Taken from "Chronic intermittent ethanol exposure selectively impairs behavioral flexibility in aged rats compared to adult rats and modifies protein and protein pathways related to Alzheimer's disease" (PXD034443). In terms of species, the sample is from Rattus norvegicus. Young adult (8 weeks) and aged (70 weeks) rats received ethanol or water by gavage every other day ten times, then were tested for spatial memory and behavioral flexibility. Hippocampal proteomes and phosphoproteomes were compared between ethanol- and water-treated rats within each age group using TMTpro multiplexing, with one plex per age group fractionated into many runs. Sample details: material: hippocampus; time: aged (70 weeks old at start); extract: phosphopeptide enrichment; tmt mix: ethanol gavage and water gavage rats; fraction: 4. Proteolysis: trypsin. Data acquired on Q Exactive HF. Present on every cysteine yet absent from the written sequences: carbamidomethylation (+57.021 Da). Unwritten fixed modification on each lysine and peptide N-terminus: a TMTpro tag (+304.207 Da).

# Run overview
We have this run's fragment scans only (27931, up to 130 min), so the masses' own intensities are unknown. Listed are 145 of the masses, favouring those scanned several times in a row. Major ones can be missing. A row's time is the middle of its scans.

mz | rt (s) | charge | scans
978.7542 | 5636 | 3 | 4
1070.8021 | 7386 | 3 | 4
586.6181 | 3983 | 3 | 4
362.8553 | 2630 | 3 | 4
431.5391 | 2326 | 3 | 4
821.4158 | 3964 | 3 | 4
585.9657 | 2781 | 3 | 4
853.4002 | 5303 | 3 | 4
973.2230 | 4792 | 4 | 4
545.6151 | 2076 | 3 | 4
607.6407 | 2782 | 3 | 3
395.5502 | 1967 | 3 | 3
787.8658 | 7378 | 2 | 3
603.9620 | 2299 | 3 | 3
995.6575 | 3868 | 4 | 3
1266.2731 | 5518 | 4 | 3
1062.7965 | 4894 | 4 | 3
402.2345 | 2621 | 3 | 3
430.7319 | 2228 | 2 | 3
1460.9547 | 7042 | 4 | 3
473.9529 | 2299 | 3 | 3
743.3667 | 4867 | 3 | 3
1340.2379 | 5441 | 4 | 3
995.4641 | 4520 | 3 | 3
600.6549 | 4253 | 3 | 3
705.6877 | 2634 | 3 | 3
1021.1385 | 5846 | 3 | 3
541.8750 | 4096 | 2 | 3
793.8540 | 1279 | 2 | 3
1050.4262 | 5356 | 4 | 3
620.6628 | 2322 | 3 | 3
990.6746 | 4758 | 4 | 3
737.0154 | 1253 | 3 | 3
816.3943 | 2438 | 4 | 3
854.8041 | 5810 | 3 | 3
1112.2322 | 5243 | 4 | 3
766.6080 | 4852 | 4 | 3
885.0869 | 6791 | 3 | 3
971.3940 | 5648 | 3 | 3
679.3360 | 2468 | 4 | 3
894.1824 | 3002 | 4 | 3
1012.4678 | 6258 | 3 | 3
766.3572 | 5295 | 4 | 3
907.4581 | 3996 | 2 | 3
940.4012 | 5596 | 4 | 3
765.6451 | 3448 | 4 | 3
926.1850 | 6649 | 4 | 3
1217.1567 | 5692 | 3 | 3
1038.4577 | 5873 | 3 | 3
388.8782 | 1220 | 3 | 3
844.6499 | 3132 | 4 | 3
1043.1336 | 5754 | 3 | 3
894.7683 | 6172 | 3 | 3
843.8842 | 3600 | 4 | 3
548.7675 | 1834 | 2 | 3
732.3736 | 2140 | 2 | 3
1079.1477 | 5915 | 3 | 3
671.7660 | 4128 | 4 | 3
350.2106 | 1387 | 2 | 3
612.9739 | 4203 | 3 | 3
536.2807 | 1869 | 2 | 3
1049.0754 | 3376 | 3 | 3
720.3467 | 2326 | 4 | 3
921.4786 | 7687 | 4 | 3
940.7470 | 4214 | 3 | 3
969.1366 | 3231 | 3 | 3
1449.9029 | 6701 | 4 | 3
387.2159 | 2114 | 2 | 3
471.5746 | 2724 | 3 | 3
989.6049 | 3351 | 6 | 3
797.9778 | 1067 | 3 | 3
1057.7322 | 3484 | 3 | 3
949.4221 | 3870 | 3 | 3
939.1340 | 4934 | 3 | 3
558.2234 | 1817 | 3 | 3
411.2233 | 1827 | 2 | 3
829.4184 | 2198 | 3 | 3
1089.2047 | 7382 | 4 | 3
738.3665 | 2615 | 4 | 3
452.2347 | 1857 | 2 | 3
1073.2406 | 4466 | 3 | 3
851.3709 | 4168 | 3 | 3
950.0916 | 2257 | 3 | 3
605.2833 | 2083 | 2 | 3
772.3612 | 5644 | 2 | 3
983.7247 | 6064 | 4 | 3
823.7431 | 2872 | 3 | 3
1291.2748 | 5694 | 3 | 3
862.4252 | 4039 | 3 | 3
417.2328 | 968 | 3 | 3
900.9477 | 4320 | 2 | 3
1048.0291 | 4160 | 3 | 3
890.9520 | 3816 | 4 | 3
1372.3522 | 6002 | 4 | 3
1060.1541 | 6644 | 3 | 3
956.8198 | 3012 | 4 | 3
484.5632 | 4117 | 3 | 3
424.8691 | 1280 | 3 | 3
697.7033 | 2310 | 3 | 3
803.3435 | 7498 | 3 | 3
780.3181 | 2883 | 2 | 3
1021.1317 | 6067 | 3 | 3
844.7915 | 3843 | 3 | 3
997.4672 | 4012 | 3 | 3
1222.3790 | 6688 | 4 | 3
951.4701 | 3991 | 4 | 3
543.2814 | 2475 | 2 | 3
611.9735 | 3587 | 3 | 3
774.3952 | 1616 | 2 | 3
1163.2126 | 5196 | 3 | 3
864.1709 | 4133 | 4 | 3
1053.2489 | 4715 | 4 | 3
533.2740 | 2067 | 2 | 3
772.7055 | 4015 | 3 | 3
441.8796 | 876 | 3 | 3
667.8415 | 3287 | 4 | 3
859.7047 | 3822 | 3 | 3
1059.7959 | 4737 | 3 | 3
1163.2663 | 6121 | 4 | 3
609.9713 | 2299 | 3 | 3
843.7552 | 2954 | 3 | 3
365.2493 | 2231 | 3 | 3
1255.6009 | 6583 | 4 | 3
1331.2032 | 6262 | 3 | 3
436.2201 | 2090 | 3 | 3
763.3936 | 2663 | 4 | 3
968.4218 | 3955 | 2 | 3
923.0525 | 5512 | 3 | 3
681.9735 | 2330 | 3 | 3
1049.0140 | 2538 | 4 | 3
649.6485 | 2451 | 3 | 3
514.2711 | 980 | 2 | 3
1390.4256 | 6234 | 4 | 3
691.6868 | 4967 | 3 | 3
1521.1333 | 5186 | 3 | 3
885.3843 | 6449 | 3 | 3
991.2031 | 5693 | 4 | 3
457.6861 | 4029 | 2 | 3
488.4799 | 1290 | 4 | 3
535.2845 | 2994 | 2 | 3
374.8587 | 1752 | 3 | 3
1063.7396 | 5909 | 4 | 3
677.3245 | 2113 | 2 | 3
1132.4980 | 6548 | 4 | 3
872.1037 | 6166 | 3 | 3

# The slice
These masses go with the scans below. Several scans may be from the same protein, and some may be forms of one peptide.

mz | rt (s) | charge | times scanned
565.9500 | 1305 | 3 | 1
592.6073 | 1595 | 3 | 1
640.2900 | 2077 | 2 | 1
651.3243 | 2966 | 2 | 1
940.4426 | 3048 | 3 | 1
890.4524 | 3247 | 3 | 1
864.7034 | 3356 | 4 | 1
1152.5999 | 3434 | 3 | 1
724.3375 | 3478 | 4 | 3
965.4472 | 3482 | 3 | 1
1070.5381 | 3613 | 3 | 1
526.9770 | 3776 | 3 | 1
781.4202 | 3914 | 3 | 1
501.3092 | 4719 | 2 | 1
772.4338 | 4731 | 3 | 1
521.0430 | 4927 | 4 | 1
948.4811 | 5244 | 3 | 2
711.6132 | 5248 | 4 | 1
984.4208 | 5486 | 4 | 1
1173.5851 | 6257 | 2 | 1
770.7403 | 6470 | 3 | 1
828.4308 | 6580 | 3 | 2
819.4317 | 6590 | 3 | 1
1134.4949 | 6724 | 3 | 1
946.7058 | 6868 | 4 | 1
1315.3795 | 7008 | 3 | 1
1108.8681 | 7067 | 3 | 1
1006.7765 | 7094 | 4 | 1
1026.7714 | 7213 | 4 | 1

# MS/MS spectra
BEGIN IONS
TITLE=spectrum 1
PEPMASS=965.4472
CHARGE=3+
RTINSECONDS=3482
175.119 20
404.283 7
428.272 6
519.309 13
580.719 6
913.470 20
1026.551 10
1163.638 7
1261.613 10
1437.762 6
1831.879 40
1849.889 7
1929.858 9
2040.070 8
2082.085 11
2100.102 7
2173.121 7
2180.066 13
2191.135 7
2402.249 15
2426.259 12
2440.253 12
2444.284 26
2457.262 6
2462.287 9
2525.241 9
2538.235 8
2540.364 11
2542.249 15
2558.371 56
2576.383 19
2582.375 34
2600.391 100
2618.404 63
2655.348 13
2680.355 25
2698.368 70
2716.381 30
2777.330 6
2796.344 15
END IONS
Suggested sequence: VDHGAEIITQS[+79.9663]PS[+79.9663]RSSVAS[+79.9663]PRR
Confidence in the match: less likely
Runners-up: VDHGAEIITQS[+79.9663]PSRS[+79.9663]SVAS[+79.9663]PRR - less likely; VDHGAEIITQS[+79.9663]PSRSS[+79.9663]VAS[+79.9663]PRR - less likely; VDHGAEIITQS[+79.9663]PS[+79.9663]RSS[+79.9663]VASPRR - less likely
The fragments leave the site open.
Source protein: Microtubule-associated protein 2 (Map2, P15146), if the peptide is right
Peak labels, taking the likeliest candidate: 175.119 is y1 | 404.283 is b1 | 428.272 is y3 | 519.309 is b2 | 913.470 is b6 | 1026.551 is b7 | 1261.613 is y11-H3PO4 | 1437.762 is b11-H3PO4

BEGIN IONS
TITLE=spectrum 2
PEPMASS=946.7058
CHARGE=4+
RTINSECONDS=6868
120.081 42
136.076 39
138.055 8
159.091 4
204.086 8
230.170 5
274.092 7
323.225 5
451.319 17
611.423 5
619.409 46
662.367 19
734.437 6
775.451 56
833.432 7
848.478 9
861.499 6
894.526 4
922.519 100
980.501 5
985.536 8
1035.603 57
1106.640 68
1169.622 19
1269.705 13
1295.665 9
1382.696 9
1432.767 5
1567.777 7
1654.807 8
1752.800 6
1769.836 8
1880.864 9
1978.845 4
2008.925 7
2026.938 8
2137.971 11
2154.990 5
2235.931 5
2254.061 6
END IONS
Suggested sequence: ELDLFLAYYVQEQDSGQSGS[+79.9663]PSHNDPAK
Confidence in the match: highly likely
Runners-up: ELDLFLAYYVQEQDSGQS[+79.9663]GSPSHNDPAK - less likely
The fragments leave the site open.
Source protein: Nuclear factor 1 (Nfib, A0ABK0M4W7)
Peak labels, taking the likeliest candidate: 120.081 is immonium F | 136.076 is immonium Y | 451.319 is y1 | 619.409 is y3 | 662.367 is b3 | 734.437 is y4 | 775.451 is b4 | 848.478 is y5 | 894.526 is a5 | 922.519 is b5 | 985.536 is y6 | 1035.603 is b6 | 1106.640 is b7 | 1169.622 is y8 | 1269.705 is b8 | 1295.665 is y10-H3PO4 | 1382.696 is y11-H3PO4 | 1432.767 is b9 | 1567.777 is y13-H3PO4 | 1654.807 is y14-H3PO4 | 1752.800 is y14 | 1769.836 is y15-H3PO4 | 1978.845 is y16-NH3 | 2026.938 is y17-H3PO4 | 2154.990 is y18-H3PO4 | 2235.931 is y18-NH3 | 2254.061 is y19-H3PO4

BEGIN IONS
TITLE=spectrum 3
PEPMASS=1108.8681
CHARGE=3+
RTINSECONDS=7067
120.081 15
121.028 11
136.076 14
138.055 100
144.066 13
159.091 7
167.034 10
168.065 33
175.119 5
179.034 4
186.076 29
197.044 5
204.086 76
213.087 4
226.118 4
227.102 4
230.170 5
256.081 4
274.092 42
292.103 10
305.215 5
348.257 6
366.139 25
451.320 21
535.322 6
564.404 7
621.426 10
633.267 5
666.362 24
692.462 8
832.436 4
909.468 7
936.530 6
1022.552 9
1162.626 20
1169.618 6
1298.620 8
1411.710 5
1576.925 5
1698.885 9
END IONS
Suggested sequence: MVMPSWFDLMGLS[+79.9663]PDAPEDEAGIK
Confidence in the match: highly likely
Source protein: Acyl-protein thioesterase 2 (Lypla2, Q9QYL8)
Peak labels: 120.081 is immonium F | 159.091 is immonium W | 305.215 is tag ion | 451.320 is y1 | 535.322 is b2 | 564.404 is y2 | 621.426 is y3 | 633.267 is int PSWFD | 666.362 is b3 | 692.462 is y4 | 832.436 is b5-H2O | 936.530 is y6 | 1162.626 is y8 | 1298.620 is b8 | 1411.710 is b9

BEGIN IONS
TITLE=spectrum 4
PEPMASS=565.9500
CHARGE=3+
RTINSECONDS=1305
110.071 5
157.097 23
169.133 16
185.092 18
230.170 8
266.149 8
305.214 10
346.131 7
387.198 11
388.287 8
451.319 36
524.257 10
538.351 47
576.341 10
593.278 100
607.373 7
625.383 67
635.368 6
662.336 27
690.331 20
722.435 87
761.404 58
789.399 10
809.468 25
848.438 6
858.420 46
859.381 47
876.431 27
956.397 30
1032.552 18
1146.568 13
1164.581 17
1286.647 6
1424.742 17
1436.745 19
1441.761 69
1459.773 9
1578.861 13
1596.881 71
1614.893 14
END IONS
Suggested sequence: AT[+79.9663]TDNSPSSK
Confidence in the match: about even
Runners-up: ATT[+79.9663]DNSPSSK - about even
The fragments leave the site open.
Source protein: Neuromodulin (Gap43, P07936)
Peak labels, taking the likeliest candidate: 305.214 is tag ion | 451.319 is y1 | 538.351 is y2 | 607.373 is y3-H2O | 625.383 is y3 | 722.435 is y4 | 789.399 is b5-H3PO4 | 809.468 is y5 | 876.431 is b6-H3PO4 | 956.397 is b6-H2O

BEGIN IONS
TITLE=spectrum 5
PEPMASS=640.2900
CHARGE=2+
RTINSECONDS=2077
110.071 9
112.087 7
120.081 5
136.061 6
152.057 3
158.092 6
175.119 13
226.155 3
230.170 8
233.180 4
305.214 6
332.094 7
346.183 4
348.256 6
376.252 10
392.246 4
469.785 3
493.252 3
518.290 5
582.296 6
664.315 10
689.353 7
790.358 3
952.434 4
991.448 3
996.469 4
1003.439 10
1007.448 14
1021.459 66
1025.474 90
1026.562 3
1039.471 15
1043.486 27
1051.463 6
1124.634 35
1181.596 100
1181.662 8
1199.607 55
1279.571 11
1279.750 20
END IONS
Suggested sequence: SGS[+79.9663]GNFGGGR
Confidence in the match: highly likely
Source protein: Heterogeneous nuclear ribonucleoprotein A1 (Hnrnpa1, P04256)
Peak labels: 112.087 is immonium R-NH3 | 120.081 is immonium F | 158.092 is y1-NH3 | 175.119 is y1 | 305.214 is tag ion | 346.183 is y4 | 392.246 is b1 | 493.252 is y5 | 518.290 is b3-H3PO4 | 664.315 is y7 | 689.353 is b5-H3PO4 | 790.358 is y9-H3PO4 | 1279.571 is parent

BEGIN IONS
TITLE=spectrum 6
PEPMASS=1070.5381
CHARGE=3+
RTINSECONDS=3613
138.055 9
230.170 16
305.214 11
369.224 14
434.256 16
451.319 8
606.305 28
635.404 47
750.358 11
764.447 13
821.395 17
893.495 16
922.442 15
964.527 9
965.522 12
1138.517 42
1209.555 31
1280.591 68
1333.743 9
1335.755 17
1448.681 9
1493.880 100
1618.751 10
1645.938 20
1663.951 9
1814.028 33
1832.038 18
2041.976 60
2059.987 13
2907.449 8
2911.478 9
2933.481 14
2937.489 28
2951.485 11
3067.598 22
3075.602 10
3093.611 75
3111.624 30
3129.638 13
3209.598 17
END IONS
Suggested sequence: EGDGSATTDAAPATS[+79.9663]PKAEEPSK
Confidence in the match: highly likely
Source protein: Neuromodulin (Gap43, P07936)
Peak labels: 305.214 is tag ion | 434.256 is b1 | 451.319 is y1 | 606.305 is b3 | 635.404 is y3 | 750.358 is b5 | 764.447 is y4 | 821.395 is b6 | 893.495 is y5 | 922.442 is b7 | 964.527 is y6 | 1138.517 is b9 | 1209.555 is b10 | 1280.591 is b11 | 1448.681 is b13 | 1493.880 is y8 | 1618.751 is b15-H3PO4 | 1663.951 is y10-H3PO4 | 1832.038 is y12-H3PO4 | 3209.598 is parent

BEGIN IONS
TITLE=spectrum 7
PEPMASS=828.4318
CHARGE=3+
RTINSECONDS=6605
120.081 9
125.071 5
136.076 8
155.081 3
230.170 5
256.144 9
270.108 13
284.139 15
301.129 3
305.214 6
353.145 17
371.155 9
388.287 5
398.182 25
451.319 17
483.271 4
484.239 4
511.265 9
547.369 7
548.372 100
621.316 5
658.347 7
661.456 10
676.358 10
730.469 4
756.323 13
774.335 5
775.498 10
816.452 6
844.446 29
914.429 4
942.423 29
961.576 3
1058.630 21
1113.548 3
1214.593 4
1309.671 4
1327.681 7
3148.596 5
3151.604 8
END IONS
Suggested sequence: SGS[+79.9663]ASPAPGDTLPWNLPK
Confidence in the match: about even
Runners-up: SGSAS[+79.9663]PAPGDTLPWNLPK - less likely; S[+79.9663]GSASPAPGDTLPWNLPK - less likely
The fragments leave the site open.
Source protein: Dystonin (Dst, A0A8I5ZQD4)
Peak labels, taking the likeliest candidate: 155.081 is int PG | 256.144 is int PW-CO | 270.108 is int PGD | 284.139 is int PW | 301.129 is int WN | 305.214 is tag ion | 371.155 is int PGDT | 398.182 is int PWN | 451.319 is y1 | 484.239 is int PGDTL | 511.265 is int LPWN | 548.372 is y2 | 661.456 is y3 | 676.358 is b5-H3PO4 | 756.323 is b5-H2O | 774.335 is b5 | 775.498 is y4 | 844.446 is b7-H3PO4 | 914.429 is a7 | 942.423 is b7 | 961.576 is y5 | 1058.630 is y6 | 1113.548 is b10-H3PO4 | 1214.593 is b11-H3PO4 | 1327.681 is b12-H3PO4

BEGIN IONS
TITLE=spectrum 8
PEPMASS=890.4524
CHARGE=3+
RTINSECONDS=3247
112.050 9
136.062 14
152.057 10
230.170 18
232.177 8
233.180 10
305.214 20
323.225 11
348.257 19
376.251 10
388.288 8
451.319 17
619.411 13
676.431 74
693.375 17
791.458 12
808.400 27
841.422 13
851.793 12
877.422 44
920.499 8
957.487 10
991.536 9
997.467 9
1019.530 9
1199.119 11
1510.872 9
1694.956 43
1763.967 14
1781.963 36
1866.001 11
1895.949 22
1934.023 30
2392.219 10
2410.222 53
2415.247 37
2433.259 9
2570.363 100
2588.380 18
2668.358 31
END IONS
Suggested sequence: ATT[+79.9663]DN[+0.9840]SPSSKAEDGPAK
Confidence in the match: highly likely
Source protein: Neuromodulin (Gap43, P07936)
Peak labels: 305.214 is tag ion | 348.257 is a1 | 376.251 is b1 | 451.319 is y1 | 619.411 is y3 | 676.431 is y4 | 791.458 is y5 | 877.422 is b6-H3PO4 | 920.499 is y6 | 991.536 is y7 | 997.467 is b13++ | 1510.872 is y9 | 1694.956 is y11 | 1763.967 is y12-H2O | 1895.949 is b13-H3PO4

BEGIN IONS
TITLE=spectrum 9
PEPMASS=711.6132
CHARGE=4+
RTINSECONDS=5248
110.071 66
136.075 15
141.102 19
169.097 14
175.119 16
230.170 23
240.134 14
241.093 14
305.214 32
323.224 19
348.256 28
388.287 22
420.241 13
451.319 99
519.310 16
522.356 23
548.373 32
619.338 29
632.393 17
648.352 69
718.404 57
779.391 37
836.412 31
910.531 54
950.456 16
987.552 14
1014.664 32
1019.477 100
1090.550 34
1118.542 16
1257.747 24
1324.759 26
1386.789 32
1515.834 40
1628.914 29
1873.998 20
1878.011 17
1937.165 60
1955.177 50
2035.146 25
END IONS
Suggested sequence: QADVPAAVTDAAATT[+79.9663]PAAEDAAK
Confidence in the match: less likely
Runners-up: QADVPAAVT[+79.9663]DAAATTPAAEDAAK - less likely; QADVPAAVTDAAAT[+79.9663]TPAAEDAAK - less likely
The fragments leave the site open.
Source protein: Neuromodulin (Gap43, P07936), if the peptide is right
Peak labels, taking the likeliest candidate: 305.214 is tag ion | 451.319 is y1 | 522.356 is y2 | 619.338 is b3 | 718.404 is b4

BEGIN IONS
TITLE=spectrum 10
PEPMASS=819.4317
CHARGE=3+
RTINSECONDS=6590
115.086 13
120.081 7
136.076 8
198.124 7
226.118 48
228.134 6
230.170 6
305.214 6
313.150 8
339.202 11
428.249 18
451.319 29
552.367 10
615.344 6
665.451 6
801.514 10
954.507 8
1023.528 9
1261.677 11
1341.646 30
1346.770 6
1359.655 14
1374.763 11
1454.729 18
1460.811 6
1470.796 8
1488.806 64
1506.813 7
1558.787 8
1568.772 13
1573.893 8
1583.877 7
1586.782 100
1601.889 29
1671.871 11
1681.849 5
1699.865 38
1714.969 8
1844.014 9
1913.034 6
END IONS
Suggested sequence: RLS[+79.9663]NVSSSGSINLLESPQLA
Confidence in the match: more likely than not
Runners-up: RLSNVS[+79.9663]SSGSINLLESPQLA - less likely; RLSNVSS[+79.9663]SGSINLLESPQLA - less likely; RLSNVSSS[+79.9663]GSINLLESPQLA - less likely
The fragments leave the site open.
Source protein: Microtubule-associated protein 2 (Map2, P15146)
Peak labels, taking the likeliest candidate: 198.124 is int PQ-CO | 226.118 is int PQ | 228.134 is int IN | 305.214 is tag ion | 313.150 is int SPQ | 339.202 is int PQL | 428.249 is y4 | 954.507 is b5 | 1023.528 is b6-H2O | 1261.677 is b10-H3PO4 | 1341.646 is b10-H2O | 1359.655 is b10 | 1374.763 is b11-H3PO4 | 1454.729 is b11-H2O | 1488.806 is b12-H3PO4 | 1558.787 is a12 | 1568.772 is b12-H2O | 1586.782 is b12 | 1601.889 is b13-H3PO4 | 1671.871 is a13 | 1681.849 is b13-H2O | 1699.865 is b13 | 1714.969 is b14-H3PO4 | 1844.014 is b15-H3PO4

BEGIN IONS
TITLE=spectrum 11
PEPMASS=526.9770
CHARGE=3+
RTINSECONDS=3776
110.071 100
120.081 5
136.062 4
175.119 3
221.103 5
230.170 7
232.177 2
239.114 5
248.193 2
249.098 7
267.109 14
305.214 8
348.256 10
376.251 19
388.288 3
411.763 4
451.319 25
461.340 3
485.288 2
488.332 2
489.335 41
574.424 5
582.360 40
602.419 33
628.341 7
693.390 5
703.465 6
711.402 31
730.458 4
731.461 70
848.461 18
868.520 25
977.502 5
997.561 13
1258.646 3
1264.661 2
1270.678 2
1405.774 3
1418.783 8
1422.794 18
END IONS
Suggested sequence: ALIEHEMK
Confidence in the match: almost certain
Source protein: Acyl-protein thioesterase 2 (Lypla2, Q9QYL8)
Peak labels: 110.071 is immonium H | 239.114 is int EH-CO | 249.098 is int EH-H2O | 267.109 is int EH | 305.214 is tag ion | 348.256 is a1 | 376.251 is b1 | 451.319 is y1 | 461.340 is a2 | 489.335 is b2 | 574.424 is a3 | 582.360 is y2 | 602.419 is b3 | 693.390 is y3-H2O | 703.465 is a4 | 711.402 is y3 | 731.461 is b4 | 848.461 is y4 | 868.520 is b5 | 977.502 is y5 | 997.561 is b6

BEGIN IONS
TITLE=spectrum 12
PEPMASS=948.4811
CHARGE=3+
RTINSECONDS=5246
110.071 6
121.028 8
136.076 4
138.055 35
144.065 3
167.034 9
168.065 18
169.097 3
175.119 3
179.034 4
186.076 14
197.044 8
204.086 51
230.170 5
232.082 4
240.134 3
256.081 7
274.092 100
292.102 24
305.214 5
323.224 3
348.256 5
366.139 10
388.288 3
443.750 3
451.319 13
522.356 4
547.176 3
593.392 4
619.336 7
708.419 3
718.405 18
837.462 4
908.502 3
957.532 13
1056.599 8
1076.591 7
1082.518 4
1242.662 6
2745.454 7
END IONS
Suggested sequence: QADVPAAVTDAAATT[+79.9663]PAAEDAAK
Confidence in the match: more likely than not
Runners-up: QADVPAAVT[+79.9663]DAAATTPAAEDAAK - less likely; QADVPAAVTDAAAT[+79.9663]TPAAEDAAK - less likely
The fragments leave the site open.
Source protein: Neuromodulin (Gap43, P07936)
Peak labels, taking the likeliest candidate: 305.214 is tag ion | 451.319 is y1 | 522.356 is y2 | 593.392 is y3 | 619.336 is b3 | 708.419 is y4 | 718.405 is b4 | 837.462 is y5 | 908.502 is y6 | 957.532 is b7 | 1056.599 is b8 | 1076.591 is y8

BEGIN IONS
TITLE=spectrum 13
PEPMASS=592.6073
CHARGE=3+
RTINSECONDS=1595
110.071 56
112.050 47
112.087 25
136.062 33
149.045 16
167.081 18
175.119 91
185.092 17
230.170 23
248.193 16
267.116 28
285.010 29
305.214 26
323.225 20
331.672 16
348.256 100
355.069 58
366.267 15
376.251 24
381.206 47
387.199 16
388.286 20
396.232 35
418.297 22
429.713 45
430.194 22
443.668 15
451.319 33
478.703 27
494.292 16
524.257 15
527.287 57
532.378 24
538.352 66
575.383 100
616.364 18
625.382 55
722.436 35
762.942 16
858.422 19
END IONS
Suggested sequence: AT[+79.9663]TDNS[+79.9663]PSSK
Confidence in the match: about even
Runners-up: ATT[+79.9663]DNS[+79.9663]PSSK - about even
The fragments leave the site open.
Source protein: Neuromodulin (Gap43, P07936)
Peak labels, taking the likeliest candidate: 305.214 is tag ion | 348.256 is a1 | 376.251 is b1 | 396.232 is y5-H3PO4++ | 451.319 is y1 | 538.352 is y2 | 625.382 is y3 | 722.436 is y4

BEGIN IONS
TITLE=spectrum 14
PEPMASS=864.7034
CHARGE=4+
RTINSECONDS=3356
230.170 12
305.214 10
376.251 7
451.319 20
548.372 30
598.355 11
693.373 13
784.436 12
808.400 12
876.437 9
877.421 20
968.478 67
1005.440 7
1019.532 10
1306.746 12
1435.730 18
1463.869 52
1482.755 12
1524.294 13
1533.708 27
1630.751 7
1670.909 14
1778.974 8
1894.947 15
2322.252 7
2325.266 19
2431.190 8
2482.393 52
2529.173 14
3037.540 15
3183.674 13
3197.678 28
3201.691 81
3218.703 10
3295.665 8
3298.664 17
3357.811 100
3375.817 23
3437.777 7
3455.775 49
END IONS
Suggested sequence: ATTDNSPS[+79.9663]SKAEDGPAKEEPK
Confidence in the match: about even
Runners-up: ATTDNS[+79.9663]PSSKAEDGPAKEEPK - less likely; ATTDNSPSS[+79.9663]KAEDGPAKEEPK - less likely
The fragments leave the site open.
Source protein: Neuromodulin (Gap43, P07936)
Peak labels, taking the likeliest candidate: 305.214 is tag ion | 376.251 is b1 | 451.319 is y1 | 548.372 is y2 | 693.373 is b4 | 876.437 is b6-H2O | 877.421 is b6-NH3 | 1463.869 is y8 | 1778.974 is y11 | 1894.947 is b13-H3PO4

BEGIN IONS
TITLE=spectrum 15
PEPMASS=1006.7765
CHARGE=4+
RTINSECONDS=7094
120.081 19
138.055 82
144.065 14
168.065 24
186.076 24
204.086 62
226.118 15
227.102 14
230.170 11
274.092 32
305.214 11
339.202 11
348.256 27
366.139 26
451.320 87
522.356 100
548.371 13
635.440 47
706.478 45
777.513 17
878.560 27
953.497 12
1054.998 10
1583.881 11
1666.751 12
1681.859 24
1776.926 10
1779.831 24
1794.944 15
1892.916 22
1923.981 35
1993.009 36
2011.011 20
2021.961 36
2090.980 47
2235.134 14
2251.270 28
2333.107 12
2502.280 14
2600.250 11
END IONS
Suggested sequence: RLSNVS[+79.9663]SSGS[+79.9663]INLLESPQLATLAEDVTAALAK
Confidence in the match: less likely
Runners-up: RLSNVSS[+79.9663]SGS[+79.9663]INLLESPQLATLAEDVTAALAK - less likely; RLSNVSSS[+79.9663]GS[+79.9663]INLLESPQLATLAEDVTAALAK - less likely; RLSNVS[+79.9663]SS[+79.9663]GSINLLESPQLATLAEDVTAALAK - less likely
The fragments leave the site open.
Source protein: Microtubule-associated protein 2 (Map2, P15146), if the peptide is right
Peak labels, taking the likeliest candidate: 226.118 is int PQ | 305.214 is tag ion | 339.202 is int PQL | 451.320 is y1 | 522.356 is y2 | 635.440 is y3 | 706.478 is y4 | 777.513 is y5 | 878.560 is y6 | 1054.998 is b16++ | 1666.751 is b12 | 1681.859 is b13-H3PO4 | 1779.831 is b13 | 1794.944 is b14-H3PO4 | 1892.916 is b14 | 1923.981 is b15-H3PO4 | 2011.011 is b16-H3PO4 | 2021.961 is b15 | 2090.980 is b16-H2O

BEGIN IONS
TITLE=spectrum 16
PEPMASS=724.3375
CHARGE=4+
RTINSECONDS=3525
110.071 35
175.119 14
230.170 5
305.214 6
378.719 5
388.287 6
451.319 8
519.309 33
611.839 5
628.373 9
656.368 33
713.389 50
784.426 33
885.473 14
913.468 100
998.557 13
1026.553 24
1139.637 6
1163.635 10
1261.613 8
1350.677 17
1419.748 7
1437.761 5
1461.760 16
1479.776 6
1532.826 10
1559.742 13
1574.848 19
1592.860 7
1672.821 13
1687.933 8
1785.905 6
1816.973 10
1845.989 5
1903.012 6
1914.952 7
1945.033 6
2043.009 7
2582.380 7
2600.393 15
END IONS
Suggested sequence: VDHGAEIIT[+79.9663]QSPS[+79.9663]RSSVAS[+79.9663]PRR
Confidence in the match: less likely
Runners-up: VDHGAEIITQS[+79.9663]PS[+79.9663]RSSVAS[+79.9663]PRR - less likely; VDHGAEIIT[+79.9663]QSPSRS[+79.9663]SVAS[+79.9663]PRR - less likely; VDHGAEIITQS[+79.9663]PSRS[+79.9663]SVAS[+79.9663]PRR - less likely
The fragments leave the site open.
Source protein: Microtubule-associated protein 2 (Map2, P15146), if the peptide is right
Peak labels, taking the likeliest candidate: 110.071 is immonium H | 175.119 is y1 | 305.214 is tag ion | 519.309 is b2 | 611.839 is b9-H3PO4++ | 628.373 is a3 | 656.368 is b3 | 713.389 is b4 | 784.426 is b5 | 885.473 is a6 | 913.468 is b6 | 998.557 is a7 | 1026.553 is b7 | 1139.637 is b8 | 1261.613 is y11-H3PO4 | 1437.761 is b11-H3PO4

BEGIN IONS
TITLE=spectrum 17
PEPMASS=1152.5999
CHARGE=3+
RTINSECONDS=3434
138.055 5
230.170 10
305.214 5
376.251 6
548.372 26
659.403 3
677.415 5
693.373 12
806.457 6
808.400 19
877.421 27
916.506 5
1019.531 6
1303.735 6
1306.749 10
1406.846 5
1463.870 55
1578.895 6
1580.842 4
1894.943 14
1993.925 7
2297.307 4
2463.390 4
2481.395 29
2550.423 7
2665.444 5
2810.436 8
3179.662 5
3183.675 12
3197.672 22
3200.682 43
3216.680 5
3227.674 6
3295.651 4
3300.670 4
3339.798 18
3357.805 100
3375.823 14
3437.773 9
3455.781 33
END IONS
Suggested sequence: ATTDNSPS[+79.9663]SKAEDGPAKEEPK
Confidence in the match: about even
Runners-up: ATTDNSPSS[+79.9663]KAEDGPAKEEPK - less likely; ATTDNS[+79.9663]PSSKAEDGPAKEEPK - less likely
The fragments leave the site open.
Source protein: Neuromodulin (Gap43, P07936)
Peak labels, taking the likeliest candidate: 305.214 is tag ion | 376.251 is b1 | 548.372 is y2 | 659.403 is y3-H2O | 677.415 is y3 | 693.373 is b4 | 806.457 is y4 | 877.421 is b6-NH3 | 1406.846 is y7 | 1463.870 is y8 | 1578.895 is y9 | 2665.444 is y17-H3PO4 | 2810.436 is b19-H3PO4 | 3455.781 is parent

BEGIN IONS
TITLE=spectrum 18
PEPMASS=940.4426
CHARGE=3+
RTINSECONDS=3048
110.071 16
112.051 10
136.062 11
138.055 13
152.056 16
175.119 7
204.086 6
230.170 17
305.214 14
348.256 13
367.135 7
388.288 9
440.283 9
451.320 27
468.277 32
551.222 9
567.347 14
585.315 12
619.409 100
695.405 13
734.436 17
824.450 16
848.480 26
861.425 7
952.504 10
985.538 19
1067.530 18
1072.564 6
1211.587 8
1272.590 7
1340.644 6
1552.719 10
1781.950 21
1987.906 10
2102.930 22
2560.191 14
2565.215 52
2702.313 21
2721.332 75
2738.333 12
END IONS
Compared with scan 2, the neutral mass is about 964.49 Da lighter. The peaks in common include that scan's y1, y3, y4, y5 and y6. Moved by the same mass: scan 2's b9 to 468.277 (b1 here).
Suggested sequence: YVQEQDSGQSGS[+79.9663]PSHNDPAK
Confidence in the match: more likely than not
Runners-up: YVQEQDSGQS[+79.9663]GSPSHNDPAK - less likely
The fragments leave the site open.
Source protein: Nuclear factor 1 (Nfib, A0ABK0M4W7)
Peak labels, taking the likeliest candidate: 110.071 is immonium H | 305.214 is tag ion | 367.135 is int HND | 440.283 is a1 | 451.320 is y1 | 468.277 is b1 | 551.222 is int PSHND | 567.347 is b2 | 585.315 is y8++ | 619.409 is y3 | 695.405 is b3 | 734.436 is y4 | 824.450 is b4 | 848.480 is y5 | 952.504 is b5 | 985.538 is y6 | 1067.530 is b6 | 1072.564 is y7 | 1211.587 is b8 | 1552.719 is b12-H3PO4 | 1987.906 is b16-H3PO4 | 2102.930 is b17-H3PO4

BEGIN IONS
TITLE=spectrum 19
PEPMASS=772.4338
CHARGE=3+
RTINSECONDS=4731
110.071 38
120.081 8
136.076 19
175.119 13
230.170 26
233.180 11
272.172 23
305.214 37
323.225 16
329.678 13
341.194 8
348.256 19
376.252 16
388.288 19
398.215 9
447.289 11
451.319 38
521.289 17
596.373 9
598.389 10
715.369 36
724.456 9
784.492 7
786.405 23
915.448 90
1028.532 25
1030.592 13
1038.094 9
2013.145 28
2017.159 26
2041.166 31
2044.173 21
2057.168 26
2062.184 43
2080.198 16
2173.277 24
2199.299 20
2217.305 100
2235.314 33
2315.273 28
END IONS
Suggested sequence: AAGPTS[+79.9663]KTESVFK
Confidence in the match: less likely
Runners-up: AAGPT[+79.9663]SKTESVFK - less likely; AAGPTSKT[+79.9663]ESVFK - less likely
The fragments leave the site open.
Source protein: NADH:ubiquinone oxidoreductase subunit V3 (Ndufv3, G3V644), if the peptide is right
Peak labels, taking the likeliest candidate: 120.081 is immonium F | 305.214 is tag ion | 348.256 is a1 | 376.252 is b1 | 447.289 is b2 | 451.319 is y1 | 598.389 is y2 | 784.492 is y4 | 2315.273 is parent

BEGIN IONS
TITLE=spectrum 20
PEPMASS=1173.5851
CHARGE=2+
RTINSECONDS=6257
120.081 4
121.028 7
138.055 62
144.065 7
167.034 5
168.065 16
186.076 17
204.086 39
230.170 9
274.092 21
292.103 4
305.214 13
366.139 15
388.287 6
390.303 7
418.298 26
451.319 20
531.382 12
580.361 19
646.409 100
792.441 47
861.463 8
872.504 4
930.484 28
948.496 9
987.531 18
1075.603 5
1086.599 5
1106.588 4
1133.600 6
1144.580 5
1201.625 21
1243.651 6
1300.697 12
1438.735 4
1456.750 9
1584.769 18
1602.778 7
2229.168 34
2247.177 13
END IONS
Suggested sequence: LLDPEDVDVSS[+79.9663]PDEK
Confidence in the match: highly likely
Source protein: Dystonin (Dst, A0A8I5ZQD4)
Peak labels: 305.214 is tag ion | 390.303 is a1 | 418.298 is b1 | 451.319 is y1 | 531.382 is b2 | 580.361 is y2 | 646.409 is b3 | 792.441 is y4 | 861.463 is y5-H3PO4 | 872.504 is b5 | 948.496 is y6-H3PO4 | 987.531 is b6 | 1086.599 is b7 | 1201.625 is b8 | 1300.697 is b9 | 1456.750 is b11-H3PO4 | 1602.778 is y12-H3PO4

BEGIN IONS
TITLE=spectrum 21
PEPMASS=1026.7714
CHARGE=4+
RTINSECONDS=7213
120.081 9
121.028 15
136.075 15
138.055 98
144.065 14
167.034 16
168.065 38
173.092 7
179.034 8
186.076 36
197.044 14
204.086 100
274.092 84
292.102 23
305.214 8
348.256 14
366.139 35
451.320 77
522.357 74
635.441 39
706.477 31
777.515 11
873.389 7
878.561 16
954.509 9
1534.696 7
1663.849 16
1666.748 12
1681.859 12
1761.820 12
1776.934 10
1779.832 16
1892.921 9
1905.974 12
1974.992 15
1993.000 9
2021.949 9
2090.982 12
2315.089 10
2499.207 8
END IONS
Suggested sequence: RLS[+79.9663]NVS[+79.9663]SSGSINLLES[+79.9663]PQLATLAEDVTAALAK
Confidence in the match: less likely
Runners-up: RLS[+79.9663]NVSS[+79.9663]SGSINLLES[+79.9663]PQLATLAEDVTAALAK - less likely; RLS[+79.9663]NVSSS[+79.9663]GSINLLES[+79.9663]PQLATLAEDVTAALAK - less likely; RLS[+79.9663]NVSSSGS[+79.9663]INLLES[+79.9663]PQLATLAEDVTAALAK - less likely
The fragments leave the site open.
Source protein: Microtubule-associated protein 2 (Map2, P15146), if the peptide is right
Peak labels, taking the likeliest candidate: 305.214 is tag ion | 451.320 is y1 | 522.357 is y2 | 635.441 is y3 | 706.477 is y4 | 777.515 is y5 | 878.561 is y6 | 954.509 is b5 | 1534.696 is b11-H2O | 1666.748 is b12 | 1681.859 is b13-H3PO4 | 1761.820 is b13-H2O | 1779.832 is b13 | 1892.921 is b14 | 2021.949 is b15 | 2090.982 is b16-H3PO4

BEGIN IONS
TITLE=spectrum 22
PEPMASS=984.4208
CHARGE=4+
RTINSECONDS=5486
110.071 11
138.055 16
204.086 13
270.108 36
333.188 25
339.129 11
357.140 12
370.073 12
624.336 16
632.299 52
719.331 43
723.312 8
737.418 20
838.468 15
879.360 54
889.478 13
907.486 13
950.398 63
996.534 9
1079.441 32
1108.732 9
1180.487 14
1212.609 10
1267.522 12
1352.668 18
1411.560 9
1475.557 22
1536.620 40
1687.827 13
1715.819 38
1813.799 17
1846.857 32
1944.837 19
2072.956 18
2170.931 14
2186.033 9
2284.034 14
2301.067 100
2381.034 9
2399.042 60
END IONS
Suggested sequence: MTSITSASEAS[+79.9663]PEHMPELDPGDSTEACSPSDTGR
Confidence in the match: highly likely
Source protein: Amyloid-beta A4 precursor protein-binding family A member 2 (Apba2, O35431)
Peak labels: 110.071 is immonium H | 270.108 is int DPG | 333.188 is y3 | 357.140 is int PGDS | 624.336 is b3 | 632.299 is y6 | 719.331 is y7 | 737.418 is b4 | 838.468 is b5 | 879.360 is y8 | 907.486 is b6-H2O | 950.398 is y9 | 996.534 is b7 | 1079.441 is y10 | 1180.487 is y11 | 1212.609 is b9 | 1267.522 is y12 | 1352.668 is b11-H3PO4 | 1536.620 is y15 | 1715.819 is b14-H3PO4 | 1813.799 is b14 | 1846.857 is b15-H3PO4 | 1944.837 is b15 | 2072.956 is b17-H3PO4 | 2170.931 is b17 | 2186.033 is b18-H3PO4 | 2284.034 is b18 | 2301.067 is b19-H3PO4 | 2381.034 is b19-H2O | 2399.042 is b19

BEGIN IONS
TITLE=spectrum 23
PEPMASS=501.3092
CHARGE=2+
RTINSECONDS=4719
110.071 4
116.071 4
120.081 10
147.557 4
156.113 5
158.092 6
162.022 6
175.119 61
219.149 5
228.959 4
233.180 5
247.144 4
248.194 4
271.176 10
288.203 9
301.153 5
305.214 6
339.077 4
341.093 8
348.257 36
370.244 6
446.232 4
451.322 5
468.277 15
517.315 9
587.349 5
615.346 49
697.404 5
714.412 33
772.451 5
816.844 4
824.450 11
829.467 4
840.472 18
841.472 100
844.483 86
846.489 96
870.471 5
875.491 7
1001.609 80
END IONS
Suggested sequence: not identified

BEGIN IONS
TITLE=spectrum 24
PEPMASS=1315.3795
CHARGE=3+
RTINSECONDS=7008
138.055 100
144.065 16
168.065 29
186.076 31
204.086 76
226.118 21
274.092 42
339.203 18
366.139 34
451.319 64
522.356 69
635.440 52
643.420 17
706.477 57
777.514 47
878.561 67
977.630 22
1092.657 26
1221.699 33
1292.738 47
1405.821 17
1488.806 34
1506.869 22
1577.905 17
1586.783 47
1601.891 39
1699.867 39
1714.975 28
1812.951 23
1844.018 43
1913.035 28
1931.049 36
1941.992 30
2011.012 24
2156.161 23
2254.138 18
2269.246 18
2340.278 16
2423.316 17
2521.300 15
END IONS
Suggested sequence: RLSNVSSSGS[+79.9663]INLLESPQLATLAEDVTAALAK
Confidence in the match: less likely
Runners-up: RLSNVSSS[+79.9663]GSINLLESPQLATLAEDVTAALAK - less likely; RLSNVSS[+79.9663]SGSINLLESPQLATLAEDVTAALAK - less likely; RLSNVS[+79.9663]SSGSINLLESPQLATLAEDVTAALAK - less likely
The fragments leave the site open.
Source protein: Microtubule-associated protein 2 (Map2, P15146)
Peak labels, taking the likeliest candidate: 226.118 is int PQ | 339.203 is int PQL | 451.319 is y1 | 522.356 is y2 | 635.440 is y3 | 643.420 is b3-H2O | 706.477 is y4 | 777.514 is y5 | 878.561 is y6 | 977.630 is y7 | 1092.657 is y8 | 1221.699 is y9 | 1292.738 is y10 | 1405.821 is y11 | 1488.806 is b12-H3PO4 | 1506.869 is y12 | 1577.905 is y13 | 1586.783 is b12 | 1601.891 is b13-H3PO4 | 1699.867 is b13 | 1714.975 is b14-H3PO4 | 1812.951 is b14 | 1844.018 is b15-H3PO4 | 1931.049 is b16-H3PO4 | 1941.992 is b15 | 2011.012 is b16-H2O | 2156.161 is b18-H3PO4 | 2254.138 is b18 | 2269.246 is b19-H3PO4 | 2340.278 is b20-H3PO4 | 2521.300 is b21-H2O

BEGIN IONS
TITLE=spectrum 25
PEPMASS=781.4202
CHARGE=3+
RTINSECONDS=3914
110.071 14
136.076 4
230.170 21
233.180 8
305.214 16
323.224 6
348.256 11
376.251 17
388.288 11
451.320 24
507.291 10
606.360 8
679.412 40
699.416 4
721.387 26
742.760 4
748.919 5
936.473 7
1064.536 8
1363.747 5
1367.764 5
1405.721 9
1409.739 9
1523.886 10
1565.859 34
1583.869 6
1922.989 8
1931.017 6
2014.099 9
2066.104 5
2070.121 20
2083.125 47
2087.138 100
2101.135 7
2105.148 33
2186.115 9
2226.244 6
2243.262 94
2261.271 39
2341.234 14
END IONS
Suggested sequence: AMVDSQQKS[+79.9663]PMK
Confidence in the match: almost certain
Source protein: Dystonin (Dst, A0A8I5ZQD4)
Peak labels: 305.214 is tag ion | 348.256 is a1 | 376.251 is b1 | 451.320 is y1 | 507.291 is b2 | 606.360 is b3 | 679.412 is y3 | 721.387 is b4 | 748.919 is b8++ | 936.473 is b6 | 1064.536 is b7 | 1523.886 is y8-H3PO4 | 1565.859 is b9-H3PO4

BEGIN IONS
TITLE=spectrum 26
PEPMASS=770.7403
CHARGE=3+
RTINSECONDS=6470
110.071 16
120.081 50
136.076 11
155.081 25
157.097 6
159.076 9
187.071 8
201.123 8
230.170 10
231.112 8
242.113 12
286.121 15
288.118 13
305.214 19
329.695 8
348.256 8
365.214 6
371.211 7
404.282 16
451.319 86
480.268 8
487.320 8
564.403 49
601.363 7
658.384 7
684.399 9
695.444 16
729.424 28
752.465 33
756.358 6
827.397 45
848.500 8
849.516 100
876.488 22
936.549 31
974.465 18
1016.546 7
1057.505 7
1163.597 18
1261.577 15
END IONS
Suggested sequence: VT[+79.9663]NGAFTGEISPGMIK
Confidence in the match: almost certain
Source protein: Triosephosphate isomerase (Tpi1, P48500)
Peak labels: 120.081 is immonium F | 155.081 is int PG | 159.076 is int TG | 187.071 is int GE | 201.123 is int IS | 242.113 is int SPG | 286.121 is int PGM | 288.118 is int TGE | 305.214 is tag ion | 404.282 is b1 | 451.319 is y1 | 487.320 is b2-H3PO4 | 564.403 is y2 | 601.363 is b3-H3PO4 | 658.384 is b4-H3PO4 | 695.444 is y3 | 729.424 is b5-H3PO4 | 752.465 is y4 | 756.358 is b4 | 827.397 is b5 | 849.516 is y5 | 876.488 is b6-H3PO4 | 936.549 is y6 | 974.465 is b6 | 1057.505 is b7-H2O | 1163.597 is b9-H3PO4 | 1261.577 is b9

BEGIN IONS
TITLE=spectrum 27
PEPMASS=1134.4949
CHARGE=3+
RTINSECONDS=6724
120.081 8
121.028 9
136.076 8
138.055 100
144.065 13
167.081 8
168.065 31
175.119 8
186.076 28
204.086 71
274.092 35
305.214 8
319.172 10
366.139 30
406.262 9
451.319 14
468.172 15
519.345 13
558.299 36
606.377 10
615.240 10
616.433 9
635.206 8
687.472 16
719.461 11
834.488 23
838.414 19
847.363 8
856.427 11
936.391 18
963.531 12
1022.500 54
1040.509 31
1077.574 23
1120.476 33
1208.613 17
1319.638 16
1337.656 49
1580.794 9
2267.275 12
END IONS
Suggested sequence: TISIDENMEPS[+79.9663]PTGDFYPSPNS[+79.9663]PAAGSR
Confidence in the match: more likely than not
Runners-up: TISIDENMEPSPT[+79.9663]GDFYPSPNS[+79.9663]PAAGSR - less likely; TISIDENMEPSPTGDFY[+79.9663]PSPNS[+79.9663]PAAGSR - less likely
The fragments leave the site open.
Source protein: Nuclear factor 1 (Nfib, A0ABK0M4W7)
Peak labels, taking the likeliest candidate: 120.081 is immonium F | 136.076 is immonium Y | 175.119 is y1 | 305.214 is tag ion | 319.172 is y3 | 406.262 is b1 | 519.345 is b2 | 558.299 is y6 | 606.377 is b3 | 635.206 is int PS[+79.9663]PTGD | 719.461 is b4 | 834.488 is b5 | 838.414 is y9-H3PO4 | 936.391 is y9 | 963.531 is b6 | 1022.500 is y11-H3PO4 | 1077.574 is b7 | 1120.476 is y11 | 1208.613 is b8 | 1319.638 is b9-H2O | 1337.656 is b9

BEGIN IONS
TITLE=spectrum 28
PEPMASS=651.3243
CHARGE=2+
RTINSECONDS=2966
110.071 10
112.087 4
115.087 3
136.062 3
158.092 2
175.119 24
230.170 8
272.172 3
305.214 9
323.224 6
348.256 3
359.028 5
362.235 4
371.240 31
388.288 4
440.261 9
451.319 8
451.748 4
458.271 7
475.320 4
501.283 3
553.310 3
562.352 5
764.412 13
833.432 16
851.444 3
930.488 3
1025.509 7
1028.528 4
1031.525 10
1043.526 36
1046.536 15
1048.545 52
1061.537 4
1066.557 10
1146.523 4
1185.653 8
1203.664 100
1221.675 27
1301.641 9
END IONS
Suggested sequence: GLSSDS[+79.9663]PVR
Confidence in the match: almost certain
Source protein: CDGSH iron-sulfur domain-containing protein 1 (Cisd1, B0K020)
Peak labels: 112.087 is immonium R-NH3 | 158.092 is y1-NH3 | 175.119 is y1 | 305.214 is tag ion | 362.235 is b1 | 371.240 is y3 | 440.261 is y4-H3PO4 | 475.320 is b2 | 562.352 is b3 | 764.412 is b5 | 833.432 is b6-H3PO4 | 930.488 is b7-H3PO4 | 1301.641 is parent

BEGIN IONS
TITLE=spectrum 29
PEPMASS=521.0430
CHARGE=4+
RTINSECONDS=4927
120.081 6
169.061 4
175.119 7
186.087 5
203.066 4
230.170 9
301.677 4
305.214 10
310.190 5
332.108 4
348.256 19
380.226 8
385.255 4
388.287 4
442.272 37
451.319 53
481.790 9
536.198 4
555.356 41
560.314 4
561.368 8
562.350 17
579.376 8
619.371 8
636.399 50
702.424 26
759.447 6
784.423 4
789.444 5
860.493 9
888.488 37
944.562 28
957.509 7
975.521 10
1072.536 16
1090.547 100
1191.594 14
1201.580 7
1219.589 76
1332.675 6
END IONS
Suggested sequence: HIFGESDELIGQK
Confidence in the match: almost certain
Source protein: Triosephosphate isomerase (Tpi1, P48500)
Peak labels: 120.081 is immonium F | 186.087 is int GQ | 203.066 is int SD | 305.214 is tag ion | 310.190 is y3-NH3++ | 332.108 is int ESD | 380.226 is b4++ | 442.272 is b1 | 451.319 is y1 | 555.356 is b2 | 561.368 is y2-H2O | 562.350 is y2-NH3 | 579.376 is y2 | 619.371 is y3-NH3 | 636.399 is y3 | 702.424 is b3 | 759.447 is b4 | 860.493 is a5 | 888.488 is b5 | 957.509 is b6-H2O | 975.521 is b6 | 1072.536 is b7-H2O | 1090.547 is b7 | 1191.594 is a8 | 1201.580 is b8-H2O | 1219.589 is b8 | 1332.675 is b9

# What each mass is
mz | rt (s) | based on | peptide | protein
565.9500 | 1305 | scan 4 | AT[+79.9663]TDNSPSSK (site uncertain) | Gap43
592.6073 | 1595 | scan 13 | AT[+79.9663]TDNS[+79.9663]PSSK (site uncertain) | Gap43
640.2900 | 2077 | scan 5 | SGS[+79.9663]GNFGGGR | Hnrnpa1
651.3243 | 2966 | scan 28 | GLSSDS[+79.9663]PVR | Cisd1
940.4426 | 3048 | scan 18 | YVQEQDSGQSGS[+79.9663]PSHNDPAK (site uncertain) | Nfib
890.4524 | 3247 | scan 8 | ATT[+79.9663]DN[+0.9840]SPSSKAEDGPAK | Gap43
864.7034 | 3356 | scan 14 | ATTDNSPS[+79.9663]SKAEDGPAKEEPK (site uncertain) | Gap43
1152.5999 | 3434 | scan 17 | ATTDNSPS[+79.9663]SKAEDGPAKEEPK (site uncertain) | Gap43
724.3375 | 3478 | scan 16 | VDHGAEIIT[+79.9663]QSPS[+79.9663]RSSVAS[+79.9663]PRR (only a guess) | Map2, if the peptide is right
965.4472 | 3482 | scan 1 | VDHGAEIITQS[+79.9663]PS[+79.9663]RSSVAS[+79.9663]PRR (only a guess) | Map2, if the peptide is right
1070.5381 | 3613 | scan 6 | EGDGSATTDAAPATS[+79.9663]PKAEEPSK | Gap43
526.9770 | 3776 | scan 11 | ALIEHEMK | Lypla2
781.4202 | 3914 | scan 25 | AMVDSQQKS[+79.9663]PMK | Dst
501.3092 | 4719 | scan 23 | no label | -
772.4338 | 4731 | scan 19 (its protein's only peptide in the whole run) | AAGPTS[+79.9663]KTESVFK (only a guess) | Ndufv3, if the peptide is right (rests on one peptide)
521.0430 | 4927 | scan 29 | HIFGESDELIGQK | Tpi1
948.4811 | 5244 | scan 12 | QADVPAAVTDAAATT[+79.9663]PAAEDAAK (site uncertain) | Gap43
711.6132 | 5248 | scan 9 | QADVPAAVTDAAATT[+79.9663]PAAEDAAK (only a guess) | Gap43, if the peptide is right
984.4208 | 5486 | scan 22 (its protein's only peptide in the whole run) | MTSITSASEAS[+79.9663]PEHMPELDPGDSTEACSPSDTGR | Apba2 (rests on one peptide)
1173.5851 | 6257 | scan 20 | LLDPEDVDVSS[+79.9663]PDEK | Dst
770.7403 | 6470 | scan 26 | VT[+79.9663]NGAFTGEISPGMIK | Tpi1
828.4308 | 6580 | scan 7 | SGS[+79.9663]ASPAPGDTLPWNLPK (site uncertain) | Dst
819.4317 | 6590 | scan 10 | RLS[+79.9663]NVSSSGSINLLESPQLA (site uncertain) | Map2
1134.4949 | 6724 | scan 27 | TISIDENMEPS[+79.9663]PTGDFYPSPNS[+79.9663]PAAGSR (site uncertain) | Nfib
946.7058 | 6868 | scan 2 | ELDLFLAYYVQEQDSGQSGS[+79.9663]PSHNDPAK (site uncertain) | Nfib
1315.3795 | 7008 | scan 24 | RLSNVSSSGS[+79.9663]INLLESPQLATLAEDVTAALAK (site uncertain) | Map2
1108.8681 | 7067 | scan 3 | MVMPSWFDLMGLS[+79.9663]PDAPEDEAGIK | Lypla2
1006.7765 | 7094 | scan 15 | RLSNVS[+79.9663]SSGS[+79.9663]INLLESPQLATLAEDVTAALAK (only a guess) | Map2, if the peptide is right
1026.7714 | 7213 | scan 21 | RLS[+79.9663]NVS[+79.9663]SSGSINLLES[+79.9663]PQLATLAEDVTAALAK (only a guess) | Map2, if the peptide is right

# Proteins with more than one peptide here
- Scans 2, 18 and 27: 3 peptides of Nuclear factor 1 (Nfib, A0ABK0M4W7). These scans cover residues 175-202 and 274-301 of its 570 residues.
- Scans 3 and 11: 2 peptides of Acyl-protein thioesterase 2 (Lypla2, Q9QYL8). These scans cover residues 70-93 and 101-108 of its 231 residues.
- Scans 4, 6, 8, 12, 13, 14 and 17: 5 peptides of Neuromodulin (Gap43, P07936). These scans cover residues 82-104 and 137-180 of its 226 residues. Scan 9 may belong here too.
- Scans 7, 20 and 25: 3 peptides of Dystonin (Dst, A0A8I5ZQD4). These scans cover residues 166-183, 405-419 and 1551-1562 of its 7701 residues.
- Scans 10 and 24: 2 peptides of Microtubule-associated protein 2 (Map2, P15146). These scans cover residues 1827-1858 of its 1861 residues. Scans 1, 15, 16 and 21 may belong here too.
- Scans 26 and 29: 2 peptides of Triosephosphate isomerase (Tpi1, P48500). These scans cover residues 70-85 and 101-113 of its 249 residues.